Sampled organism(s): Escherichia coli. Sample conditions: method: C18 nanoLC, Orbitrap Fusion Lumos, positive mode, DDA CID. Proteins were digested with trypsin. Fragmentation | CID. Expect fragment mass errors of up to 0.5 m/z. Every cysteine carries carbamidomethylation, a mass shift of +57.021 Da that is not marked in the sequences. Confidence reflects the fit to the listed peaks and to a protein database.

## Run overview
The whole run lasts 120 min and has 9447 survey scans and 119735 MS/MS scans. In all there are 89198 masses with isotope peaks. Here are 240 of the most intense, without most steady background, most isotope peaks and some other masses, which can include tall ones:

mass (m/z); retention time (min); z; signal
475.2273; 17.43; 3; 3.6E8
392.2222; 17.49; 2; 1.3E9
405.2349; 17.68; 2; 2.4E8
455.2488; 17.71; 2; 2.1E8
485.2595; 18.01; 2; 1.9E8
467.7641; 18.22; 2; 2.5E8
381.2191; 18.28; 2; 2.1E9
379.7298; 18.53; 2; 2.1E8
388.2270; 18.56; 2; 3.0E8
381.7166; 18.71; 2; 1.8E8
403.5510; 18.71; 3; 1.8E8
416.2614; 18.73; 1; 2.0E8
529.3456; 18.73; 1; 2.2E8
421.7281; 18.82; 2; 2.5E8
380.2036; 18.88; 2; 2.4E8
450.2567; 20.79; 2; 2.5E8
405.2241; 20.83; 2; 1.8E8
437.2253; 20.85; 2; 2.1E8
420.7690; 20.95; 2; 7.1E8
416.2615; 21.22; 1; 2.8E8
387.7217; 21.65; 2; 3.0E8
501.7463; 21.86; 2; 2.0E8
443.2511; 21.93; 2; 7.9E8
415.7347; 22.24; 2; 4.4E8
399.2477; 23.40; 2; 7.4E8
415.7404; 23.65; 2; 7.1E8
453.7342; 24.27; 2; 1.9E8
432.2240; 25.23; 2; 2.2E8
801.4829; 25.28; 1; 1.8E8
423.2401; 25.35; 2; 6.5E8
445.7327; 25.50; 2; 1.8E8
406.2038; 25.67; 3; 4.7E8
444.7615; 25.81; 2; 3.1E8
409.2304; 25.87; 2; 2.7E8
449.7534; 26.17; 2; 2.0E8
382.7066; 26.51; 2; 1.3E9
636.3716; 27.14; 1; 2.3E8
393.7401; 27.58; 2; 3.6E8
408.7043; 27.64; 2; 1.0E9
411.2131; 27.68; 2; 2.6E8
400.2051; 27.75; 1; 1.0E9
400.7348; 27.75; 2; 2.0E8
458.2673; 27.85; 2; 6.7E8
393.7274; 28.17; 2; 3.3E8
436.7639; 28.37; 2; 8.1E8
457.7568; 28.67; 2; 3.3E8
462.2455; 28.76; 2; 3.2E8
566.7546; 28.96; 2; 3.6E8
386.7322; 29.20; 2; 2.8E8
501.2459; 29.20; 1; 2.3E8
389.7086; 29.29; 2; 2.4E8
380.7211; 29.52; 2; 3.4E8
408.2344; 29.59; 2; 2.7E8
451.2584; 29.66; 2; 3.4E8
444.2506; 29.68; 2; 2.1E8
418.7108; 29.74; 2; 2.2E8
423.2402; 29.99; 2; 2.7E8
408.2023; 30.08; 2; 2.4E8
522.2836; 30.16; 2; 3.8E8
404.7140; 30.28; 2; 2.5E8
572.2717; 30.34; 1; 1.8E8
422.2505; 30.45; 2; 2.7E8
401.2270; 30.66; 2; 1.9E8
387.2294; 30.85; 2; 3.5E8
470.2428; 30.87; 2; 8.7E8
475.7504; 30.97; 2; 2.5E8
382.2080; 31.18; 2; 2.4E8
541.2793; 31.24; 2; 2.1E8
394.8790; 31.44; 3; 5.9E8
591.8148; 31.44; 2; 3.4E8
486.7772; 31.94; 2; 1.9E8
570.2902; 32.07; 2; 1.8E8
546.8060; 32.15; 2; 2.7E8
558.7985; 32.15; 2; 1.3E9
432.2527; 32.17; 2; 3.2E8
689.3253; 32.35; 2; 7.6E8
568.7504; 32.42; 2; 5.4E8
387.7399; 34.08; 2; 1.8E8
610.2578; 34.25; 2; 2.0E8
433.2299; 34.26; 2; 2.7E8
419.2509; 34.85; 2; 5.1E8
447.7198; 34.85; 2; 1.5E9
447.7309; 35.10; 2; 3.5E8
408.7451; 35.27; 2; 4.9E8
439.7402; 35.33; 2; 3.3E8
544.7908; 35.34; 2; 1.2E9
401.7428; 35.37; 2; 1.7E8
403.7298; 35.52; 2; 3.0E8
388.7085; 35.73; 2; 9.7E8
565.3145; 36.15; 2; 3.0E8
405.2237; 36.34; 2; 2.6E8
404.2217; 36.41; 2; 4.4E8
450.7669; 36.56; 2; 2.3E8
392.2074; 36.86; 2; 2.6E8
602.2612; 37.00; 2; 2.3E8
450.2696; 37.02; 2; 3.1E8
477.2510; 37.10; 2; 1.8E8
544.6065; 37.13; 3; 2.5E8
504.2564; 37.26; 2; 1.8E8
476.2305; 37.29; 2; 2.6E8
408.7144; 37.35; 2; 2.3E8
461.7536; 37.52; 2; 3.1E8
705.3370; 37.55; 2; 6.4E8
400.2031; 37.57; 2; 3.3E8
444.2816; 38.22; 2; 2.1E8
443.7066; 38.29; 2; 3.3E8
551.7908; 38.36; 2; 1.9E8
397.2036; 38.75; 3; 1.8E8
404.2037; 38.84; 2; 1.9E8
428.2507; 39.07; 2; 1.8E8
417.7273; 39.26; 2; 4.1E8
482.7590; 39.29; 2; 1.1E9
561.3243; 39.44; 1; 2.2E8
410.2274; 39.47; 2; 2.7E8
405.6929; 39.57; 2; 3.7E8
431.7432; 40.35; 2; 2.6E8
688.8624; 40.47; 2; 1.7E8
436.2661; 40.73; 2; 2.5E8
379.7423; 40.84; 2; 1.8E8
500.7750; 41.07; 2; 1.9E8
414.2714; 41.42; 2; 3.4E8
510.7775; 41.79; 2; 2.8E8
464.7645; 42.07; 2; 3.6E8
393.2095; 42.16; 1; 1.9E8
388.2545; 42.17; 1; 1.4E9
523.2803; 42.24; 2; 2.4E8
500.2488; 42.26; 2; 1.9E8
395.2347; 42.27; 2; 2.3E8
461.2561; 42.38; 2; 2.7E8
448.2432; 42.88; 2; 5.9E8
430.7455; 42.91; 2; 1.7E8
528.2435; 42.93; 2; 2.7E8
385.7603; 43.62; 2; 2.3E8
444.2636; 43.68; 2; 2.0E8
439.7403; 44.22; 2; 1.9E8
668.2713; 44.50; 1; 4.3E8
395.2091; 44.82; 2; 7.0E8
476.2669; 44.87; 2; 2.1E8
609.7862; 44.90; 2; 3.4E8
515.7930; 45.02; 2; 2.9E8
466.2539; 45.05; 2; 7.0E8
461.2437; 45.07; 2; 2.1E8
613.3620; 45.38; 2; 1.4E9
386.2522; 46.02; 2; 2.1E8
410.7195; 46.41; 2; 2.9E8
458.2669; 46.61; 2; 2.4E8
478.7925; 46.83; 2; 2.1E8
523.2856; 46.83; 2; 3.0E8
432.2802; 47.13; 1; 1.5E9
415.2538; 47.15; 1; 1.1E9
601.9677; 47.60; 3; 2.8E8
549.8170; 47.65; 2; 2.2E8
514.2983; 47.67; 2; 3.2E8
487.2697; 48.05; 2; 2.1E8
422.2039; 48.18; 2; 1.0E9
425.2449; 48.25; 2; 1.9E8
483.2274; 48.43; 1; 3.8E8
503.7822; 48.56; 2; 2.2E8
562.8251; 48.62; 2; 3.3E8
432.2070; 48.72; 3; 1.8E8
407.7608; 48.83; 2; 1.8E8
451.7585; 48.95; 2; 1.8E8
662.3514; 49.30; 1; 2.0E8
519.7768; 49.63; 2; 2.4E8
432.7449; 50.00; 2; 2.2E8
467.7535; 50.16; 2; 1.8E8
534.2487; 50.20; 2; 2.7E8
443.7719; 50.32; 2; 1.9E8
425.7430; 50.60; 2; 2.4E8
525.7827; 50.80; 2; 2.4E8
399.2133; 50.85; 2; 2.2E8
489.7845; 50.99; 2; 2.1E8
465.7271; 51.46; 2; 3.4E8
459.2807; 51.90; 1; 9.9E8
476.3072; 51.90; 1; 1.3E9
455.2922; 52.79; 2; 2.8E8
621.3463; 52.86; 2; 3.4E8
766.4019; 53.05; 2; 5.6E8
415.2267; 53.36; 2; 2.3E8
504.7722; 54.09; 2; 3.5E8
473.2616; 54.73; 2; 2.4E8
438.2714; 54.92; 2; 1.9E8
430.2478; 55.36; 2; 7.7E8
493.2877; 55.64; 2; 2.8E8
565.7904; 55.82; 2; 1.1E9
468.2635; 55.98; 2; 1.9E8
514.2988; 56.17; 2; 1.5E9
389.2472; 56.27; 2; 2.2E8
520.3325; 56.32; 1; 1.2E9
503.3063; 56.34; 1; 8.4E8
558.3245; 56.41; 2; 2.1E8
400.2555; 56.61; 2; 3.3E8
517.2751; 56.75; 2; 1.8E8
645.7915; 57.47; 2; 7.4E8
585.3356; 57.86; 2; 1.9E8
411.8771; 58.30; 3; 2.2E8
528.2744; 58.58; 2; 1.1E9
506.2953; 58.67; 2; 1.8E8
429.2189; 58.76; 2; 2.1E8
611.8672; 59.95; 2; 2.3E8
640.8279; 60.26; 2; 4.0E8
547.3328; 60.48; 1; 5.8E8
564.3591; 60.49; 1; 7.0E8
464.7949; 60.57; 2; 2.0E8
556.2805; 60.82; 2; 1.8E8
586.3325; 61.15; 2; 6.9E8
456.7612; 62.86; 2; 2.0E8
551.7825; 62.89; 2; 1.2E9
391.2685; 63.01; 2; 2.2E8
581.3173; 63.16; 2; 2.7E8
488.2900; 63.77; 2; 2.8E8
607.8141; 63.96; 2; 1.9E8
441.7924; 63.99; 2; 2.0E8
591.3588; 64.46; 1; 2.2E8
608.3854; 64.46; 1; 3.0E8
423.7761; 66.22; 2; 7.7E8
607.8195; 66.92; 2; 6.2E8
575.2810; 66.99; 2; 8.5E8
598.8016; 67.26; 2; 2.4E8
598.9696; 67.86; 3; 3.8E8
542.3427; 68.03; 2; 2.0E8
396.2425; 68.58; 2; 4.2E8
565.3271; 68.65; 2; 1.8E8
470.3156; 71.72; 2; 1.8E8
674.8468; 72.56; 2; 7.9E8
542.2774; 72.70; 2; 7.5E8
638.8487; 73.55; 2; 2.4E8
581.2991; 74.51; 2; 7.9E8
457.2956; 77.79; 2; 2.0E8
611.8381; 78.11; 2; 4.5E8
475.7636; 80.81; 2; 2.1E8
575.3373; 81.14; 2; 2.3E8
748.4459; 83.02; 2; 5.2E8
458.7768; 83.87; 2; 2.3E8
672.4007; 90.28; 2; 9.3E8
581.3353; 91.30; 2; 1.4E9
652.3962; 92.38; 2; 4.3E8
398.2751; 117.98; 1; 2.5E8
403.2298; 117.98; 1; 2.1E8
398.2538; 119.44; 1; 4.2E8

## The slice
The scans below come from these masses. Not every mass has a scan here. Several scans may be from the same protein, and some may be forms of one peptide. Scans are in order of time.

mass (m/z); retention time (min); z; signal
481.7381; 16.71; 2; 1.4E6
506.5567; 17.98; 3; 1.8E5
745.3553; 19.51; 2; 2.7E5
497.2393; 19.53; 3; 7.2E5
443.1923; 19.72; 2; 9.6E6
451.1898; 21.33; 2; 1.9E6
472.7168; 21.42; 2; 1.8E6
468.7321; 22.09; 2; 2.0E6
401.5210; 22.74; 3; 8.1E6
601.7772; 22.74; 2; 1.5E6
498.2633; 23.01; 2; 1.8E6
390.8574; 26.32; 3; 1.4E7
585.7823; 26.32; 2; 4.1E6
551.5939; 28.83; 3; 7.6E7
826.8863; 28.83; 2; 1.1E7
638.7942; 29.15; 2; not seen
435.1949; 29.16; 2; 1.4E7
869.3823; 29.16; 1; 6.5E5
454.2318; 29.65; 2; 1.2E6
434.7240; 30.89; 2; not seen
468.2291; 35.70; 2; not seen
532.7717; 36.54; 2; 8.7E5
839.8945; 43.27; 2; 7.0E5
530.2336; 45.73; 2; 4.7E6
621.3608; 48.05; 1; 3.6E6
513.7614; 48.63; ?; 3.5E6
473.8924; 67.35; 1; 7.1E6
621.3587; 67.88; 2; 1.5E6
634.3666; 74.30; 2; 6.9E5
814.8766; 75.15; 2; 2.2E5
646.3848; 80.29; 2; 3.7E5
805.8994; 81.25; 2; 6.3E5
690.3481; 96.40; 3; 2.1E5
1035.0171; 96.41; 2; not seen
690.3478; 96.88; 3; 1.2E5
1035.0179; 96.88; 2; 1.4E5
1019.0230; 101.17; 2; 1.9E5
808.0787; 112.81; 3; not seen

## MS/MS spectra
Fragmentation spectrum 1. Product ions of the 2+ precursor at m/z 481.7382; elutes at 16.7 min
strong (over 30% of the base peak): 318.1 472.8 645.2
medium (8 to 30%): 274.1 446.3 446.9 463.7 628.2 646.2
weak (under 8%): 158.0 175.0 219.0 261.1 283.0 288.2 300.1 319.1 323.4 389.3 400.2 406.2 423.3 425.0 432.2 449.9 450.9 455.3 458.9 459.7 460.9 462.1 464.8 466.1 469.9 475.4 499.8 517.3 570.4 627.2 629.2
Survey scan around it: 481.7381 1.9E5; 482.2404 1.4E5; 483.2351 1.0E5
Likeliest peptide: no confident match

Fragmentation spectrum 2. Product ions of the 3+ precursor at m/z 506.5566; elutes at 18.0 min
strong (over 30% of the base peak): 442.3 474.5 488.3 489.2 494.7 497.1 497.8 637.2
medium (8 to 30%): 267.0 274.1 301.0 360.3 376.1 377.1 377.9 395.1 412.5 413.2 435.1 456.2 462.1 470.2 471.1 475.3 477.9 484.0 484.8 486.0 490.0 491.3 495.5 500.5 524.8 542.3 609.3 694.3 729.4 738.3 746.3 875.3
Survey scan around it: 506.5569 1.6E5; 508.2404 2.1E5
Likeliest peptide: unidentified

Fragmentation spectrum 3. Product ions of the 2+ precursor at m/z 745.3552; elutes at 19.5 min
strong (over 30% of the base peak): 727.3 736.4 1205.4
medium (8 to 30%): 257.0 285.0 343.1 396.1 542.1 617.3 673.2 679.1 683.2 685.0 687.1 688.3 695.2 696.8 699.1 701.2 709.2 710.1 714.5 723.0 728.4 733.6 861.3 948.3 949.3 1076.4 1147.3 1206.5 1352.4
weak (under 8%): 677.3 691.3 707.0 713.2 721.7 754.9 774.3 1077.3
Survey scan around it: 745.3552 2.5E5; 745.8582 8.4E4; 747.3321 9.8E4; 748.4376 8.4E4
Likeliest peptide: HFEQSSTTTQPAR
P(correct): 99%
From: Cytochrome bd-I ubiquinol oxidase subunit 1 (cydA, P0ABJ9)
Explained peaks: a2 257.0; b2 285.0; y3 343.1; b3-H2O 396.1; b4 542.1; y6 673.2; y12++ 677.3; b6-NH3 699.1; p-H2O++ 736.4; y7 774.3; y8 861.3; y9 948.3; y9 iso1 949.3; y10 1076.4; y10 iso1 1077.3; b10 1147.3; y11 1205.4; y11 iso1 1206.5; y12 1352.4

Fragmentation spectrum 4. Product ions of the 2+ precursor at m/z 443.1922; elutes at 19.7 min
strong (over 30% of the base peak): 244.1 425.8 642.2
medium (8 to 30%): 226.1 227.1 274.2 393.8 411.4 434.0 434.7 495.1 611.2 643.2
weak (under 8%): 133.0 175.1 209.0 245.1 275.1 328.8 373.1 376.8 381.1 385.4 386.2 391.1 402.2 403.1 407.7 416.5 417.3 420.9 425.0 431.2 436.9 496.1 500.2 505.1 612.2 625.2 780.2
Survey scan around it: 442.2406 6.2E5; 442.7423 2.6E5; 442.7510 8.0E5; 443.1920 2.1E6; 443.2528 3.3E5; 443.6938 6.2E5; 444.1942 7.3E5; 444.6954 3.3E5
Likeliest peptide: DQFNSM(+15.99)K
P(correct): 99%
From: Cytochrome bd-I ubiquinol oxidase subunit 1 (cydA, P0ABJ9)
Explained peaks: b2-H2O 226.1; b2-NH3 227.1; b2 244.1; b3-H2O 373.1; y3 381.1; b3 391.1; p-H2O++ 434.0; y4 495.1; y4 iso1 496.1; b4 505.1; y5-NH3 625.2; y5 642.2; y5 iso1 643.2

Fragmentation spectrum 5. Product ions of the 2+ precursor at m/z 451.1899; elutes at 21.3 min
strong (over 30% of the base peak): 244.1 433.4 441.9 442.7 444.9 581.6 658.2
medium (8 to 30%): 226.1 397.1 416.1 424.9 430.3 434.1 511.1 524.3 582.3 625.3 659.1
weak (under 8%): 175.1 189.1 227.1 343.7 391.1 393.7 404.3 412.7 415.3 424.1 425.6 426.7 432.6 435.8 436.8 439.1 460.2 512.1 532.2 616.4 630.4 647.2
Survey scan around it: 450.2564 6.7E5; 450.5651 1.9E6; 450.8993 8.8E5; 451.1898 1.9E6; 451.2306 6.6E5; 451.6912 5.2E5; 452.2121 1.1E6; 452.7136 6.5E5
Against scan 4, the neutral mass is about 16.00 Da heavier. The peaks in common include scan 4's b2 and b3. Moved by the same mass: that scan's y3 to 397.1, y4 to 511.1, y5 to 658.2.
Likeliest peptide: DQFNSM(+31.99)K
P(correct): 90%
From: Cytochrome bd-I ubiquinol oxidase subunit 1 (cydA, P0ABJ9)
Explained peaks: b2-H2O 226.1; b2 244.1; b3 391.1; y6++ 393.7; y3 397.1; p-H2O++ 441.9; y4 511.1; y4 iso1 512.1; y5 658.2; y5 iso1 659.1

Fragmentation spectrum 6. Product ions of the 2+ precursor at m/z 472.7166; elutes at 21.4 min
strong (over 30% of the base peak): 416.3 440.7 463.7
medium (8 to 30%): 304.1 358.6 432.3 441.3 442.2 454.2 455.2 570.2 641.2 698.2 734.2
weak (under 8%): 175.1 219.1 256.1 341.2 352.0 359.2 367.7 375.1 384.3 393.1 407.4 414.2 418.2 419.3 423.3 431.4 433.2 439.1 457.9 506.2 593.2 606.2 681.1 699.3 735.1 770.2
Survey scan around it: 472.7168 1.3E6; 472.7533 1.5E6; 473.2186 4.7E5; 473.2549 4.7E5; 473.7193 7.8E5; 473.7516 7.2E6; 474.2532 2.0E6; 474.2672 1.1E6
Likeliest peptide: M(+15.99)VQHEER
P(correct): 99%
From: Cytochrome bd-I ubiquinol oxidase subunit 1 (cydA, P0ABJ9)
Explained peaks: y1 175.1; a2 219.1; y2 304.1; b3 375.1; y3 433.2; p-H2O++ 463.7; y4 570.2; b5 641.2; y5 698.2; y5 iso1 699.3; b6 770.2

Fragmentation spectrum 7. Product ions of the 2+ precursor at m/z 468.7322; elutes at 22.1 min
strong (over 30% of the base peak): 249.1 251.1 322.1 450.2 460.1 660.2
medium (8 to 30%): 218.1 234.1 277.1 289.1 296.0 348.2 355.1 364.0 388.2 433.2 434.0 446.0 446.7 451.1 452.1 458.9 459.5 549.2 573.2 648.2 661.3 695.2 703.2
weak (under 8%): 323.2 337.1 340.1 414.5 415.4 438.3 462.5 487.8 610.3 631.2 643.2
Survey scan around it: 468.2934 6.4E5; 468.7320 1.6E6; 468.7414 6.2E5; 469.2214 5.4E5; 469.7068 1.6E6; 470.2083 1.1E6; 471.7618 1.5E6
Likeliest peptide: M(+31.99)ISNAVNR
P(correct): 90%
From: Small-conductance mechanosensitive channel (mscS, P0C0S2)
Explained peaks: a2 249.1; b2 277.1; y2 289.1; b3 364.0; y3 388.2; b5 549.2; y5 573.2; b6-NH3 631.2; y6-NH3 643.2; b6 648.2; y6 660.2; y6 iso1 661.3

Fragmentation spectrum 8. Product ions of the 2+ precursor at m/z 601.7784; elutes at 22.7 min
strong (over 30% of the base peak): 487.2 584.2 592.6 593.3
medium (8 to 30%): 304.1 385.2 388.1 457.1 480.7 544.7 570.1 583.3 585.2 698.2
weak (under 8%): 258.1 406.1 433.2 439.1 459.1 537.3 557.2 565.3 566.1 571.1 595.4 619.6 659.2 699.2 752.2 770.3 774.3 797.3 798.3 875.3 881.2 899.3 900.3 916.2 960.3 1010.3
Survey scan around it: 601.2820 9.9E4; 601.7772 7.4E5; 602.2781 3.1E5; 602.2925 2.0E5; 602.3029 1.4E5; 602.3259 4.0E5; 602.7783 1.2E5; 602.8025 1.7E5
Relative to scan 6, this peptide measures about 258.12 Da heavier. Recurring here: that scan's y2, y3, y4 and y5. Moved by the same mass: scan 6's b5 to 899.3 (b7 here).
Likeliest peptide: ELM(+31.99)VQHEER
P(correct): 90%
From: Cytochrome bd-I ubiquinol oxidase subunit 1 (cydA, P0ABJ9)
Explained peaks: y2 304.1; b3-H2O 388.1; b3 406.1; y3 433.2; y7++ 480.7; y8++ 537.3; y4 570.1; y4 iso1 571.1; p-H2O++ 592.6; y5 698.2; y5 iso1 699.2; b6-H2O 752.2; b6 770.3; y6 797.3; y6 iso1 798.3; b7-H2O 881.2; b7 899.3; b7 iso1 900.3; y7 960.3; b8-H2O 1010.3

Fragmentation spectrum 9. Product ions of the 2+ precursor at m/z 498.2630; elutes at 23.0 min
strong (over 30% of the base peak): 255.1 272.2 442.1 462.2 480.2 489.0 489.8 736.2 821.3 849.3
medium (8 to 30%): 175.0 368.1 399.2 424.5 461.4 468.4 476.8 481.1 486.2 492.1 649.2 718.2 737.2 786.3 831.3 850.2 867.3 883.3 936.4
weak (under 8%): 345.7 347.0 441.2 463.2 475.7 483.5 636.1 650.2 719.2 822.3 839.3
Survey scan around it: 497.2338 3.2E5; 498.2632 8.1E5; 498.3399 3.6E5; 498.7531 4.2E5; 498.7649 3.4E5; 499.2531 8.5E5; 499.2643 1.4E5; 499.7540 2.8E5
Likeliest peptide: REISM(+31.99)SIK
P(correct): 90%
From: Small ribosomal subunit protein uS13 (rpsM, P0A7T1)
Explained peaks: b3 399.2; b4 486.2; p-H2O++ 489.0; y4-H2O 492.1; b5 649.2; b5 iso1 650.2; b6-H2O 718.2; b6 736.2; b6 iso1 737.2; b7-H2O 831.3; y7 839.3; b7 849.3; b7 iso1 850.2

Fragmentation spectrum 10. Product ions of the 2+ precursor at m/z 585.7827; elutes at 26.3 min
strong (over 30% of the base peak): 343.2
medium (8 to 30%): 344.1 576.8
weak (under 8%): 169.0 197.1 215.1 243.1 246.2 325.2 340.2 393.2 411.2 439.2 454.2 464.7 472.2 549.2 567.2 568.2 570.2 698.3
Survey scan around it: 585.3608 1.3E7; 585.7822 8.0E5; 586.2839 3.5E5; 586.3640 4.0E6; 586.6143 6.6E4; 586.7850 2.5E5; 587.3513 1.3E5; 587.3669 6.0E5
Likeliest peptide: ELMVQHEER
P(correct): 90%
From: Cytochrome bd-I ubiquinol oxidase subunit 1 (cydA, P0ABJ9)
Explained peaks: a2 215.1; b2 243.1; p-H2O++ 576.8

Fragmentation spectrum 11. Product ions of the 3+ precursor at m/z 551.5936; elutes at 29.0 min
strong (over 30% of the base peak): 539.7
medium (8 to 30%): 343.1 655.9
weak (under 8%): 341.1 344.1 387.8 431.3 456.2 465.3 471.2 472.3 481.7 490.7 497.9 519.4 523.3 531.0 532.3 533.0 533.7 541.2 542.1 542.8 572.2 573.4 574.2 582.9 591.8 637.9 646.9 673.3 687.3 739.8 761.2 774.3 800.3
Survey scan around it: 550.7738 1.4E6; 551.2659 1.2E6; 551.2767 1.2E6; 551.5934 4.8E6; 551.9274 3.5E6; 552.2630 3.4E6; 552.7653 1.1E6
Likeliest peptide: YHFEQSSTTTQPAR
P(correct): 99%
From: Cytochrome bd-I ubiquinol oxidase subunit 1 (cydA, P0ABJ9)
Explained peaks: y3 343.1; y4 471.2; y4 iso1 472.3; b9++ 541.2; y5 572.2; b10++ 591.8; b11++ 655.9; y6 673.3

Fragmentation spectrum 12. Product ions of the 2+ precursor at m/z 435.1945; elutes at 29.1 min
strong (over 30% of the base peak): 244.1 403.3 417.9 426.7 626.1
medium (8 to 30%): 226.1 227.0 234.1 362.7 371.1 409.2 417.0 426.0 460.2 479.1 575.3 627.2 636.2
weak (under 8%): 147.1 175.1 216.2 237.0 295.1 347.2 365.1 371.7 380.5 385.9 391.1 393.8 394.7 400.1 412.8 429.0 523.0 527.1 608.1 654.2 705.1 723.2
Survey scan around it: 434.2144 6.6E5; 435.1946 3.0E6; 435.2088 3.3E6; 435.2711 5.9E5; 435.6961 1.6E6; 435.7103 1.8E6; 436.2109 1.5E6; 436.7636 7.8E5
Relative to scan 4, the neutral mass is about 16.00 Da lighter. Recurring here: that scan's b2 and b3. Moved by the same mass: scan 4's y3 to 365.1, y4 to 479.1, y5 to 626.1.
Likeliest peptide: DQFNSMK
P(correct): 98%
From: Cytochrome bd-I ubiquinol oxidase subunit 1 (cydA, P0ABJ9)
Explained peaks: y1 147.1; a2 216.2; b2-H2O 226.1; b2 244.1; y3-H2O 347.2; y3 365.1; b3 391.1; p-H2O++ 426.0; y4 479.1; y5-H2O 608.1; y5 626.1; y5 iso1 627.2; b6-H2O 705.1; b6 723.2

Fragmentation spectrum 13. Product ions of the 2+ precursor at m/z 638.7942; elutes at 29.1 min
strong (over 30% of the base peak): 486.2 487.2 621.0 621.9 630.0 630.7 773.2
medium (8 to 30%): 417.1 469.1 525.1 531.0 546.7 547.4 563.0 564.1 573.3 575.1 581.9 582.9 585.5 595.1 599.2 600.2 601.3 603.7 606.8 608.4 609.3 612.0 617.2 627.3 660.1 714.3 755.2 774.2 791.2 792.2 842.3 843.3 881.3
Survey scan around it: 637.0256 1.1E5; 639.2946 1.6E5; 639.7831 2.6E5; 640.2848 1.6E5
Likeliest peptide: ESW(+31.99)QDLPQNK
P(correct): 90%
From: Glucose-6-phosphate 1-dehydrogenase (zwf, Q8XCJ6)
Explained peaks: b3-H2O 417.1; y4-NH3 469.1; y4 486.2; y4 iso1 487.2; b4 563.0; b4 iso1 564.1; y5 599.2; y5 iso1 600.2; p-H2O++ 630.0; p-NH3++ 630.7; b5-H2O 660.1; y6 714.3; b6-H2O 773.2; b6 791.2; b6 iso1 792.2; y7 842.3; y7 iso1 843.3

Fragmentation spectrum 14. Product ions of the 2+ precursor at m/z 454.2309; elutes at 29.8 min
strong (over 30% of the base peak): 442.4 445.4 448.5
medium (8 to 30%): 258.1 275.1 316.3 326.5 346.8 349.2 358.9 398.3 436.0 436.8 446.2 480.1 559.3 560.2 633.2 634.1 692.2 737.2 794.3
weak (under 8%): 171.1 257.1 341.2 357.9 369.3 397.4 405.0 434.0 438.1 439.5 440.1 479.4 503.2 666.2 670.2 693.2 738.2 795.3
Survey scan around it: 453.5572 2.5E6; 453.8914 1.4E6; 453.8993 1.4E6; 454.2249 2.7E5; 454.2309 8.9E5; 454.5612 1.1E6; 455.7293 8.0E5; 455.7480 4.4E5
Likeliest peptide: LGAM(+31.99)LDQK
P(correct): 90%
From: Glucose-6-phosphate 1-dehydrogenase (zwf, Q8XCJ6)
Explained peaks: b2 171.1; y2-H2O 257.1; y2-NH3 258.1; y2 275.1; y6++ 369.3; b4 405.0; p-H2O++ 445.4; y4 503.2; b6 633.2; b6 iso1 634.1; y5 666.2; y6 737.2; y6 iso1 738.2; y7 794.3; y7 iso1 795.3

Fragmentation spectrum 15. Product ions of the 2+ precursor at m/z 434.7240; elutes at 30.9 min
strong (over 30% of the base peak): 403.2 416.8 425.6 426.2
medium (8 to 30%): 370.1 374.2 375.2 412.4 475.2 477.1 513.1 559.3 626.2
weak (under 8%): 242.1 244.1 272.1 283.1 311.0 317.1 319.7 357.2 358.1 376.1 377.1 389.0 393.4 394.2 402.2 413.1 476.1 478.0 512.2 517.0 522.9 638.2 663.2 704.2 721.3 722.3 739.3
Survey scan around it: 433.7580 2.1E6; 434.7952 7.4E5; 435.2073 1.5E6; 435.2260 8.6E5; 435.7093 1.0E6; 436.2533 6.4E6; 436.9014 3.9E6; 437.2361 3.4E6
Likeliest peptide: ETYTGVAK
P(correct): 99%
From: sn-glycerol-3-phosphate-binding periplasmic protein UgpB (ugpB, P0AG81)
Explained peaks: y3 317.1; y4-NH3 357.2; y7++ 370.1; y4 374.2; p-H2O++ 425.6; y5 475.2; y5 iso1 476.1; b4-H2O 477.1; b4-H2O iso1 478.0; y6 638.2; b7-H2O 704.2; y7-H2O 721.3; y7 739.3

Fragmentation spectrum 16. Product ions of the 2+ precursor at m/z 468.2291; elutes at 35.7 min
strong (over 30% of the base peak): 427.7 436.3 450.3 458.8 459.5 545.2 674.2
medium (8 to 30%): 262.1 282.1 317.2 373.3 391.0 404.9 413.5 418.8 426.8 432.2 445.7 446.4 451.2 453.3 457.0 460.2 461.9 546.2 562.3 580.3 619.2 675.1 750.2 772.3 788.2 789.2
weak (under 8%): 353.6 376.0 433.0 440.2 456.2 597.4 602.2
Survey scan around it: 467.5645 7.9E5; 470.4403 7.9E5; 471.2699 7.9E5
Likeliest peptide: M(+15.99)NELDGIK
P(correct): 99%
From: Transaldolase A (talA, P0A869)
Explained peaks: b2 262.1; y3 317.2; b3 391.0; y4 432.2; y4 iso1 433.0; p-H2O++ 459.5; y5 545.2; y5 iso1 546.2; b5-NH3 602.2; b5 619.2; y6 674.2; y6 iso1 675.1; b7-NH3 772.3; y7 788.2

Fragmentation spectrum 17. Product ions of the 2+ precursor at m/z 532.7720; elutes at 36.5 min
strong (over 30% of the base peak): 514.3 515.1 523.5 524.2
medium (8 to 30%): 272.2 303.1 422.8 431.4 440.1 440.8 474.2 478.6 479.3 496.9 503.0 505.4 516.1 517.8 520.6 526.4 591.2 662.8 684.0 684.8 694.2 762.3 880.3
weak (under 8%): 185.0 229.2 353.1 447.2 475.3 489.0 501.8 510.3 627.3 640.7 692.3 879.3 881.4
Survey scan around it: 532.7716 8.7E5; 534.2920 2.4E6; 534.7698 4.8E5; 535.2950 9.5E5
Likeliest peptide: LASTW(+31.99)EGIR
P(correct): 90%
From: Transaldolase A (talA, P0A869)
Explained peaks: b2 185.0; b3 272.2; y7++ 440.8; y4 474.2; y4 iso1 475.3; p-H2O++ 523.5; b5 591.2; y7 880.3; y7 iso1 881.4

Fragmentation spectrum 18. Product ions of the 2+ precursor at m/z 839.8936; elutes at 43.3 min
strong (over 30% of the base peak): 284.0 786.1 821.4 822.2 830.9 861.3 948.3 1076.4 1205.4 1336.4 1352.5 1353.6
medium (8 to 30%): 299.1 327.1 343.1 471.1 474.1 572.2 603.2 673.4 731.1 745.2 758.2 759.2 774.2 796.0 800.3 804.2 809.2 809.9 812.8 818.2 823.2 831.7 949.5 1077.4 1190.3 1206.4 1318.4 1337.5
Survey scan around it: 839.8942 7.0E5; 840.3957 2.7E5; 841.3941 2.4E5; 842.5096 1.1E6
Against scan 11, this peptide measures about 26.01 Da heavier. Shared peaks include that scan's y3, y4, y5 and y6.
Likeliest peptide: (+26.02)-YHFEQSSTTTQPAR
P(correct): 85%
From: Cytochrome bd-I ubiquinol oxidase subunit 1 (cydA, P0ABJ9)
Explained peaks: a2 299.1; b2 327.1; y3 343.1; y4 471.1; b3 474.1; y5 572.2; b4 or y11++ 603.2; y6 673.4; b5 731.1; y13++ 745.2; y7 774.2; b6-H2O 800.3; b6 818.2; p-H2O++ 830.9; y8 861.3; y9 948.3; y9 iso1 949.5; y10 1076.4; y10 iso1 1077.4; b10-H2O 1190.3; y11 1205.4; y11 iso1 1206.4; b11-H2O 1318.4; b11 1336.4; b11 iso1 1337.5; y12 1352.5; y12 iso1 1353.6

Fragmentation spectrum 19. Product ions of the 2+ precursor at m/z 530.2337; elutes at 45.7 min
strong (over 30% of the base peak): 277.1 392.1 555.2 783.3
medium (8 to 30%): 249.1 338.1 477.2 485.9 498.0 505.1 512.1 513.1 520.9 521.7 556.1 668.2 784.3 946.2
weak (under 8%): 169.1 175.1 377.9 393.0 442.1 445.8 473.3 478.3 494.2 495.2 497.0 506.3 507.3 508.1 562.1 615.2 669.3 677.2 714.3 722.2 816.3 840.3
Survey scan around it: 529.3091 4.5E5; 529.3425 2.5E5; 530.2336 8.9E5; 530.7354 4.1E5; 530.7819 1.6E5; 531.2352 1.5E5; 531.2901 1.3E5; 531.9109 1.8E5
Likeliest peptide: LM(+31.99)DLGCYR
P(correct): 90%
From: Small ribosomal subunit protein uS13 (rpsM, P0A7T1)
Explained peaks: y1 175.1; a2 249.1; b2 277.1; y2 338.1; b3 392.1; b3 iso1 393.0; a4 477.2; y3 498.0; b4 505.1; b4 iso1 506.3; p-H2O++ 520.9; y4 555.2; y4 iso1 556.1; b5 562.1; y5 668.2; y5 iso1 669.3; b6 722.2; y6 783.3; y6 iso1 784.3; y7 946.2

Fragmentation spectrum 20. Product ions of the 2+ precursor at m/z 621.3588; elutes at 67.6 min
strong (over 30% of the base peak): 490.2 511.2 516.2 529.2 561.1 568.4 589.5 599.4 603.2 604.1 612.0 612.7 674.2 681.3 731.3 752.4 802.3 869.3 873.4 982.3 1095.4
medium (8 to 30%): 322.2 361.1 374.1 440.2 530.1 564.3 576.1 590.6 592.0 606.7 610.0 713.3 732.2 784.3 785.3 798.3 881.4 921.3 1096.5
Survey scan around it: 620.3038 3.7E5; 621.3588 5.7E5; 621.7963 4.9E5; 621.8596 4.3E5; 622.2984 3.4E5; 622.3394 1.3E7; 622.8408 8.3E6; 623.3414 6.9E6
Likeliest peptide: AILAAAGIAEDVK
P(correct): 99%
From: Small ribosomal subunit protein uS13 (rpsM, P0A7T1)
Explained peaks: y3 361.1; b5 440.2; y4 490.2; b6 511.2; y11++ 529.2; y5 561.1; p-H2O++ 612.0; y6 674.2; b8 681.3; y7-H2O 713.3; y7 731.3; y7 iso1 732.2; b9 752.4; y8-H2O 784.3; y8 802.3; y9 873.4; b10 881.4; b12 1095.4; b12 iso1 1096.5

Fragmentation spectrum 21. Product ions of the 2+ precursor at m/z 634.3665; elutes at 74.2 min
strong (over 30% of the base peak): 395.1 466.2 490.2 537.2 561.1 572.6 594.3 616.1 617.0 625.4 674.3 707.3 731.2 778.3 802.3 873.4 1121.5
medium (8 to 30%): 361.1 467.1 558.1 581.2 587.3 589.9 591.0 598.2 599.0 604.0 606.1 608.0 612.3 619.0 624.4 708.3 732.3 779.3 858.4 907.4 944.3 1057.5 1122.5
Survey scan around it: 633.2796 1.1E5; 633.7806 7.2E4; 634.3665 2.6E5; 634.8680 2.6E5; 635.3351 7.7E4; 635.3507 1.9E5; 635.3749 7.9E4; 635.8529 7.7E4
Compared with scan 20, the neutral mass is about 26.02 Da heavier. Shared peaks include that scan's y3, y4, y5, y6, y7, y8 and y9. Shifted by that mass: scan 20's b5 to 466.2, b6 to 537.2, b8 to 707.3, b9 to 778.3, b10 to 907.4.
Likeliest peptide: (+26.02)-AILAAAGIAEDVK
P(correct): 90%
From: Small ribosomal subunit protein uS13 (rpsM, P0A7T1)
Explained peaks: y3 361.1; b4 395.1; b5 466.2; b5 iso1 467.1; y4 490.2; b6 537.2; y5 561.1; b7 594.3; p-H2O++ 625.4; y6 674.3; b8 707.3; b8 iso1 708.3; y7 731.2; y7 iso1 732.3; b9 778.3; b9 iso1 779.3; y8 802.3; y9 873.4; b10 907.4; y10 944.3; y11 1057.5; b12 1121.5; b12 iso1 1122.5

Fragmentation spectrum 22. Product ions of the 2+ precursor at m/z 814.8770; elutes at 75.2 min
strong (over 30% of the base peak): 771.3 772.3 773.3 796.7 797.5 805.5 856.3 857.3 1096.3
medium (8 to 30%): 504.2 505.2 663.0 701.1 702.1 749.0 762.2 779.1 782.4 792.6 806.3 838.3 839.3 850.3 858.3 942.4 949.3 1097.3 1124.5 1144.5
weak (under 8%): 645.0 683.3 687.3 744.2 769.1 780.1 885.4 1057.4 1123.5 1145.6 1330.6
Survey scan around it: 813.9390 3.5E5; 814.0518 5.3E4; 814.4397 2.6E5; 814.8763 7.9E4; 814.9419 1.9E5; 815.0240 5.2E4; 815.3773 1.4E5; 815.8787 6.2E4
Likeliest peptide: FANSLFVNNW(+31.99)DNR
P(correct): 30%
From: Glucose-6-phosphate 1-dehydrogenase (zwf, Q8XCJ6), if the peptide is right
Explained peaks: b7-NH3 762.2; b7 779.1; b7 iso1 780.1; p-H2O++ 805.5; y6 850.3; y7 949.3; y8 1096.3; y8 iso1 1097.3

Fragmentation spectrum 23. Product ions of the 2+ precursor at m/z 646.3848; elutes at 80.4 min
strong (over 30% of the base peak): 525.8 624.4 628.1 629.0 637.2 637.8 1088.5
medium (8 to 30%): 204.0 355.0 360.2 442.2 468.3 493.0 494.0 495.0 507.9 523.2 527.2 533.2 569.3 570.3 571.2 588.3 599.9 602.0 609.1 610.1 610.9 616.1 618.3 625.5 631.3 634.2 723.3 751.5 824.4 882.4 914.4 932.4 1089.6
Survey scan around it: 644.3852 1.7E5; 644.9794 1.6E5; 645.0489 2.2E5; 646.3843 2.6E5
Likeliest peptide: AVIALTSIYGVGK
P(correct): 99%
From: Small ribosomal subunit protein uS13 (rpsM, P0A7T1)
Explained peaks: y2 204.0; b4 355.0; y4 360.2; b5 468.3; y5 523.2; b6 569.3; y12++ 610.9; y6-H2O 618.3; p-H2O++ 637.2; y7 723.3; b8-H2O 751.5; y8 824.4; b9-H2O 914.4; b9 932.4; b11 1088.5; b11 iso1 1089.6

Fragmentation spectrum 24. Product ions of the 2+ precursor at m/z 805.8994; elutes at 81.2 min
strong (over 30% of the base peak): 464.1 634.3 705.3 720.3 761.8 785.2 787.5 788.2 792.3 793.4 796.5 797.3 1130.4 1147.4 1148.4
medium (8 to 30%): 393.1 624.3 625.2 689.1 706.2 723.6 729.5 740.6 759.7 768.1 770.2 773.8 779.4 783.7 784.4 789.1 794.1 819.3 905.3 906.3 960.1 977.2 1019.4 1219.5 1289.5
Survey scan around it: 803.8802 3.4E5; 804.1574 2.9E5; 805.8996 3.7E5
Likeliest peptide: GNYEQNLSAGIAAFR
P(correct): 99%
From: sn-glycerol-3-phosphate-binding periplasmic protein UgpB (ugpB, P0AG81)
Explained peaks: y3 393.1; y4 464.1; y6 634.3; b6-NH3 689.1; y7 705.3; y13++ 720.3; y8 792.3; y8 iso1 793.4; p-H2O++ 796.5; b7 819.3; y9 905.3; b8 906.3; b9 977.2; y10 1019.4; y11 or b11 1147.4; b13 1289.5

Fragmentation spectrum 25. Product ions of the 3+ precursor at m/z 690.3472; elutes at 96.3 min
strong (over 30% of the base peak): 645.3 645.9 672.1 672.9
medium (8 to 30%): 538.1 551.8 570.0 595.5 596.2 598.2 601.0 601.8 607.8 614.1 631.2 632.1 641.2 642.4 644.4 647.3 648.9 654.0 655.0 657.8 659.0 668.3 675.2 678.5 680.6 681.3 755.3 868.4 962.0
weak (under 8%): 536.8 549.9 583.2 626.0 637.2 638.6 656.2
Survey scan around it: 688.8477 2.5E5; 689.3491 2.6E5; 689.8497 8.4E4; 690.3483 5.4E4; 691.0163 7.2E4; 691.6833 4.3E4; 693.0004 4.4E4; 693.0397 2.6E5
Likeliest peptide: M(+31.99)EM(+15.99)VSFSELVLNPVAQVK
P(correct): 35%
From: Cytochrome bd-I ubiquinol oxidase subunit 1 (cydA, P0ABJ9), if the peptide is right
Explained peaks: b9++ 551.8; b5 626.0; y6 641.2; y6 iso1 642.4; y12++ or b11-H2O++ 648.9; b11++ 657.8; y7 755.3; y8 868.4; b17++ 962.0

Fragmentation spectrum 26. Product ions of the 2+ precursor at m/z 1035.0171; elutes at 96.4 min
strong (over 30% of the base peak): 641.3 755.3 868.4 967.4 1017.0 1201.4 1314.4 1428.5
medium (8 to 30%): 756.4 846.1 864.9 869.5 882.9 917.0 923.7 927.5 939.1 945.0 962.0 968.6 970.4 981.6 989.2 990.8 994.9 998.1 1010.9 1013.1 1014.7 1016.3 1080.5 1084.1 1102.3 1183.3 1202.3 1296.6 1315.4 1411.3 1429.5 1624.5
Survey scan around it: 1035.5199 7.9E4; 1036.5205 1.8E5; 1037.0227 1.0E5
Likeliest peptide: M(+31.99)EM(+15.99)VSFSELVLNPVAQVK
P(correct): 35%
From: Cytochrome bd-I ubiquinol oxidase subunit 1 (cydA, P0ABJ9), if the peptide is right
Explained peaks: y6 641.3; y7 755.3; y7 iso1 756.4; y8 868.4; y8 iso1 869.5; y9 967.4; y9 iso1 968.6; b8 989.2; y10 1080.5; b9 1102.3; b10-H2O 1183.3; b10 1201.4; b10 iso1 1202.3; y12 1296.6; b11 1314.4; b11 iso1 1315.4; b12 1428.5; b12 iso1 1429.5; b14 1624.5

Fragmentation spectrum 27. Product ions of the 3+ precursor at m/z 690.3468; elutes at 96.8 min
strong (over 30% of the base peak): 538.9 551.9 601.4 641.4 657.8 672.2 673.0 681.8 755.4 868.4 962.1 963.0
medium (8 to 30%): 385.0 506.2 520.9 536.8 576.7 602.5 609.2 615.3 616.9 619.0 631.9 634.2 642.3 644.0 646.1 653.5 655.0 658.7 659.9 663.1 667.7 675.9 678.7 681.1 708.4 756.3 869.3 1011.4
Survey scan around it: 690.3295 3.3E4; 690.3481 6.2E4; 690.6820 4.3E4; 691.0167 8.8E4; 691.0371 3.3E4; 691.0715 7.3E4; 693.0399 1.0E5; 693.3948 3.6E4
Likeliest peptide: M(+15.99)EM(+31.99)VSFSELVLNPVAQVK
P(correct): 35%
From: Cytochrome bd-I ubiquinol oxidase subunit 1 (cydA, P0ABJ9), if the peptide is right
Explained peaks: b4 538.9; b9++ 551.9; b10++ 601.4; y6 641.4; y6 iso1 642.3; b11++ 657.8; y7 755.4; y7 iso1 756.3; y8 868.4; y8 iso1 869.3

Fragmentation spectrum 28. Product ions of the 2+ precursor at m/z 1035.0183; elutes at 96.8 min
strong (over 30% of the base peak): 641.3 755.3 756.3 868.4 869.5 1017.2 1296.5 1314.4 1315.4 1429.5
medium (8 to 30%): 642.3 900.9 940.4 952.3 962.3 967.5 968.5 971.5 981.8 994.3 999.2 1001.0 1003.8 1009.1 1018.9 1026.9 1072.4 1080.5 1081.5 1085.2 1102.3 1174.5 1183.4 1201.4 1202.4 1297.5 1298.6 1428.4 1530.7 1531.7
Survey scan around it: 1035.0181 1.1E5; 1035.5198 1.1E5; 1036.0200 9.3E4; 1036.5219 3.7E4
Likeliest peptide: M(+15.99)EM(+31.99)VSFSELVLNPVAQVK
P(correct): 40%
From: Cytochrome bd-I ubiquinol oxidase subunit 1 (cydA, P0ABJ9), if the peptide is right
Explained peaks: y6 641.3; y6 iso1 642.3; y7 755.3; y7 iso1 756.3; y8 868.4; y9 967.5; y10 1080.5; b9 1102.3; b10-H2O 1183.4; b10 1201.4; b10 iso1 1202.4; y12 or b11-H2O 1296.5; b11 1314.4; b12 1428.4; y14 1530.7

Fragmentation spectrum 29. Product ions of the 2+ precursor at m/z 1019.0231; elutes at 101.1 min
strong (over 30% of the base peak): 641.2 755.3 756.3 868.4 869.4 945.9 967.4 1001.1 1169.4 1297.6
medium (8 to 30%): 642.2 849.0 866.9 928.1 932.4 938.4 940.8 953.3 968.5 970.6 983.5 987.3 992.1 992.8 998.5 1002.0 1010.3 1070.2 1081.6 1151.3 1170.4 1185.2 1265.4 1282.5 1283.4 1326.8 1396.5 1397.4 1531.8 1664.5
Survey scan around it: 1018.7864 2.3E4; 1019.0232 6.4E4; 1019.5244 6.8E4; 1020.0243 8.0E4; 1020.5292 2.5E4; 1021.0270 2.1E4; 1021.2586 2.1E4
Likeliest peptide: MEM(+15.99)VSFSELVLNPVAQVK
P(correct): 80%
Not ruled out: M(+15.99)EMVSFSELVLNPVAQVK - 10%
From: Cytochrome bd-I ubiquinol oxidase subunit 1 (cydA, P0ABJ9)
Explained peaks (first sequence): y6 641.2; y6 iso1 642.2; y7 755.3; y7 iso1 756.3; y8 868.4; y8 iso1 869.4; y17++ 953.3; y9 967.4; y9 iso1 968.5; b9 1070.2; b10-H2O 1151.3; b10 1169.4; b10 iso1 1170.4; b11 1282.5; b12 1396.5

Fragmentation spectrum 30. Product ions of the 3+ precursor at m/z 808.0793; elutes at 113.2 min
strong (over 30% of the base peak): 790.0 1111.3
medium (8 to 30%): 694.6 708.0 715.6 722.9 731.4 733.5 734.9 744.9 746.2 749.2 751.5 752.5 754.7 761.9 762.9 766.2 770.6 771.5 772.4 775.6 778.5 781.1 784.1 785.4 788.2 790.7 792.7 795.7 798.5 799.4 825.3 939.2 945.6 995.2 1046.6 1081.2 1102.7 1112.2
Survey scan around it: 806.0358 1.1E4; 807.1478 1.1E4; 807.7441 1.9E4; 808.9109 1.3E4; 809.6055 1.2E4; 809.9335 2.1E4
Likeliest peptide: no confident match

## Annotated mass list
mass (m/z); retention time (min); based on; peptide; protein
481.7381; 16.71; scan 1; unlabelled; -
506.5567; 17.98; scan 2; unlabelled; -
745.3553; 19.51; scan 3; HFEQSSTTTQPAR; cydA
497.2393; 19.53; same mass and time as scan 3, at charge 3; HFEQSSTTTQPAR; cydA
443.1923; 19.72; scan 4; DQFNSM(+15.99)K; cydA
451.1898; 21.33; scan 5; DQFNSM(+31.99)K; cydA
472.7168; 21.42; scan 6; M(+15.99)VQHEER; cydA
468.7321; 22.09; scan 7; M(+31.99)ISNAVNR; mscS
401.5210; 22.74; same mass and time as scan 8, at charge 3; ELM(+31.99)VQHEER; cydA
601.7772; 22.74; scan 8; ELM(+31.99)VQHEER; cydA
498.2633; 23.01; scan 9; REISM(+31.99)SIK; rpsM
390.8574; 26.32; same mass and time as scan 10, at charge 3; ELMVQHEER; cydA
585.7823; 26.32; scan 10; ELMVQHEER; cydA
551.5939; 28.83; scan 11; YHFEQSSTTTQPAR; cydA
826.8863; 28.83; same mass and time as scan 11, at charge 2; YHFEQSSTTTQPAR; cydA
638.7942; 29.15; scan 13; ESW(+31.99)QDLPQNK; zwf
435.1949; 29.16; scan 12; DQFNSMK; cydA
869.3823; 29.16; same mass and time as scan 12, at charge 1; DQFNSMK; cydA
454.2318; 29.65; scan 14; LGAM(+31.99)LDQK; zwf
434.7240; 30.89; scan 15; ETYTGVAK; ugpB
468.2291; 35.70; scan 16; M(+15.99)NELDGIK; talA
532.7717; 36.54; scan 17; LASTW(+31.99)EGIR; talA
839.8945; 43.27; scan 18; (+26.02)-YHFEQSSTTTQPAR; cydA
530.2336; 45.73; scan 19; LM(+31.99)DLGCYR; rpsM
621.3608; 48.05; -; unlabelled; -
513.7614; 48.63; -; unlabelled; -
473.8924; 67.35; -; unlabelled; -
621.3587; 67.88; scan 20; AILAAAGIAEDVK; rpsM
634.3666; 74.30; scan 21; (+26.02)-AILAAAGIAEDVK; rpsM
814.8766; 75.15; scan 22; FANSLFVNNW(+31.99)DNR (only a guess); zwf, if the peptide is right
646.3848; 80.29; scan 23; AVIALTSIYGVGK; rpsM
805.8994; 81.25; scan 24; GNYEQNLSAGIAAFR; ugpB
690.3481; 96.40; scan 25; M(+31.99)EM(+15.99)VSFSELVLNPVAQVK (only a guess); cydA, if the peptide is right
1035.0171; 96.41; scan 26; M(+31.99)EM(+15.99)VSFSELVLNPVAQVK (only a guess); cydA, if the peptide is right
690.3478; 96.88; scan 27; M(+15.99)EM(+31.99)VSFSELVLNPVAQVK (only a guess); cydA, if the peptide is right
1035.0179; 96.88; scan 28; M(+15.99)EM(+31.99)VSFSELVLNPVAQVK (only a guess); cydA, if the peptide is right
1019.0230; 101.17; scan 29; MEM(+15.99)VSFSELVLNPVAQVK (site uncertain); cydA
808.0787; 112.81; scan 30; unlabelled; -

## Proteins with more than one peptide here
- Scans 3, 4, 5, 6, 8, 10, 11, 12, 18 and 29: 6 peptides of Cytochrome bd-I ubiquinol oxidase subunit 1 (cydA, P0ABJ9). These scans cover residues 166-183, 309-317, 342-348 and 509-522 of its 522 residues. Scans 25, 26, 27 and 28 may belong here too.
- Scans 9, 19, 20, 21 and 23: 4 peptides of Small ribosomal subunit protein uS13 (rpsM, P0A7T1). These scans cover residues 15-27, 32-44, 71-78 and 80-87 of its 118 residues.
- Scans 13 and 14: 2 peptides of Glucose-6-phosphate 1-dehydrogenase (zwf, Q8XCJ6). These scans cover residues 102-109 and 362-371 of its 491 residues. Scan 22 may belong here too.
- Scans 15 and 24: 2 peptides of sn-glycerol-3-phosphate-binding periplasmic protein UgpB (ugpB, P0AG81). These scans cover residues 63-77 and 319-326 of its 438 residues.
- Scans 16 and 17: 2 peptides of Transaldolase A (talA, P0A869). These scans cover residues 1-8 and 132-140 of its 316 residues.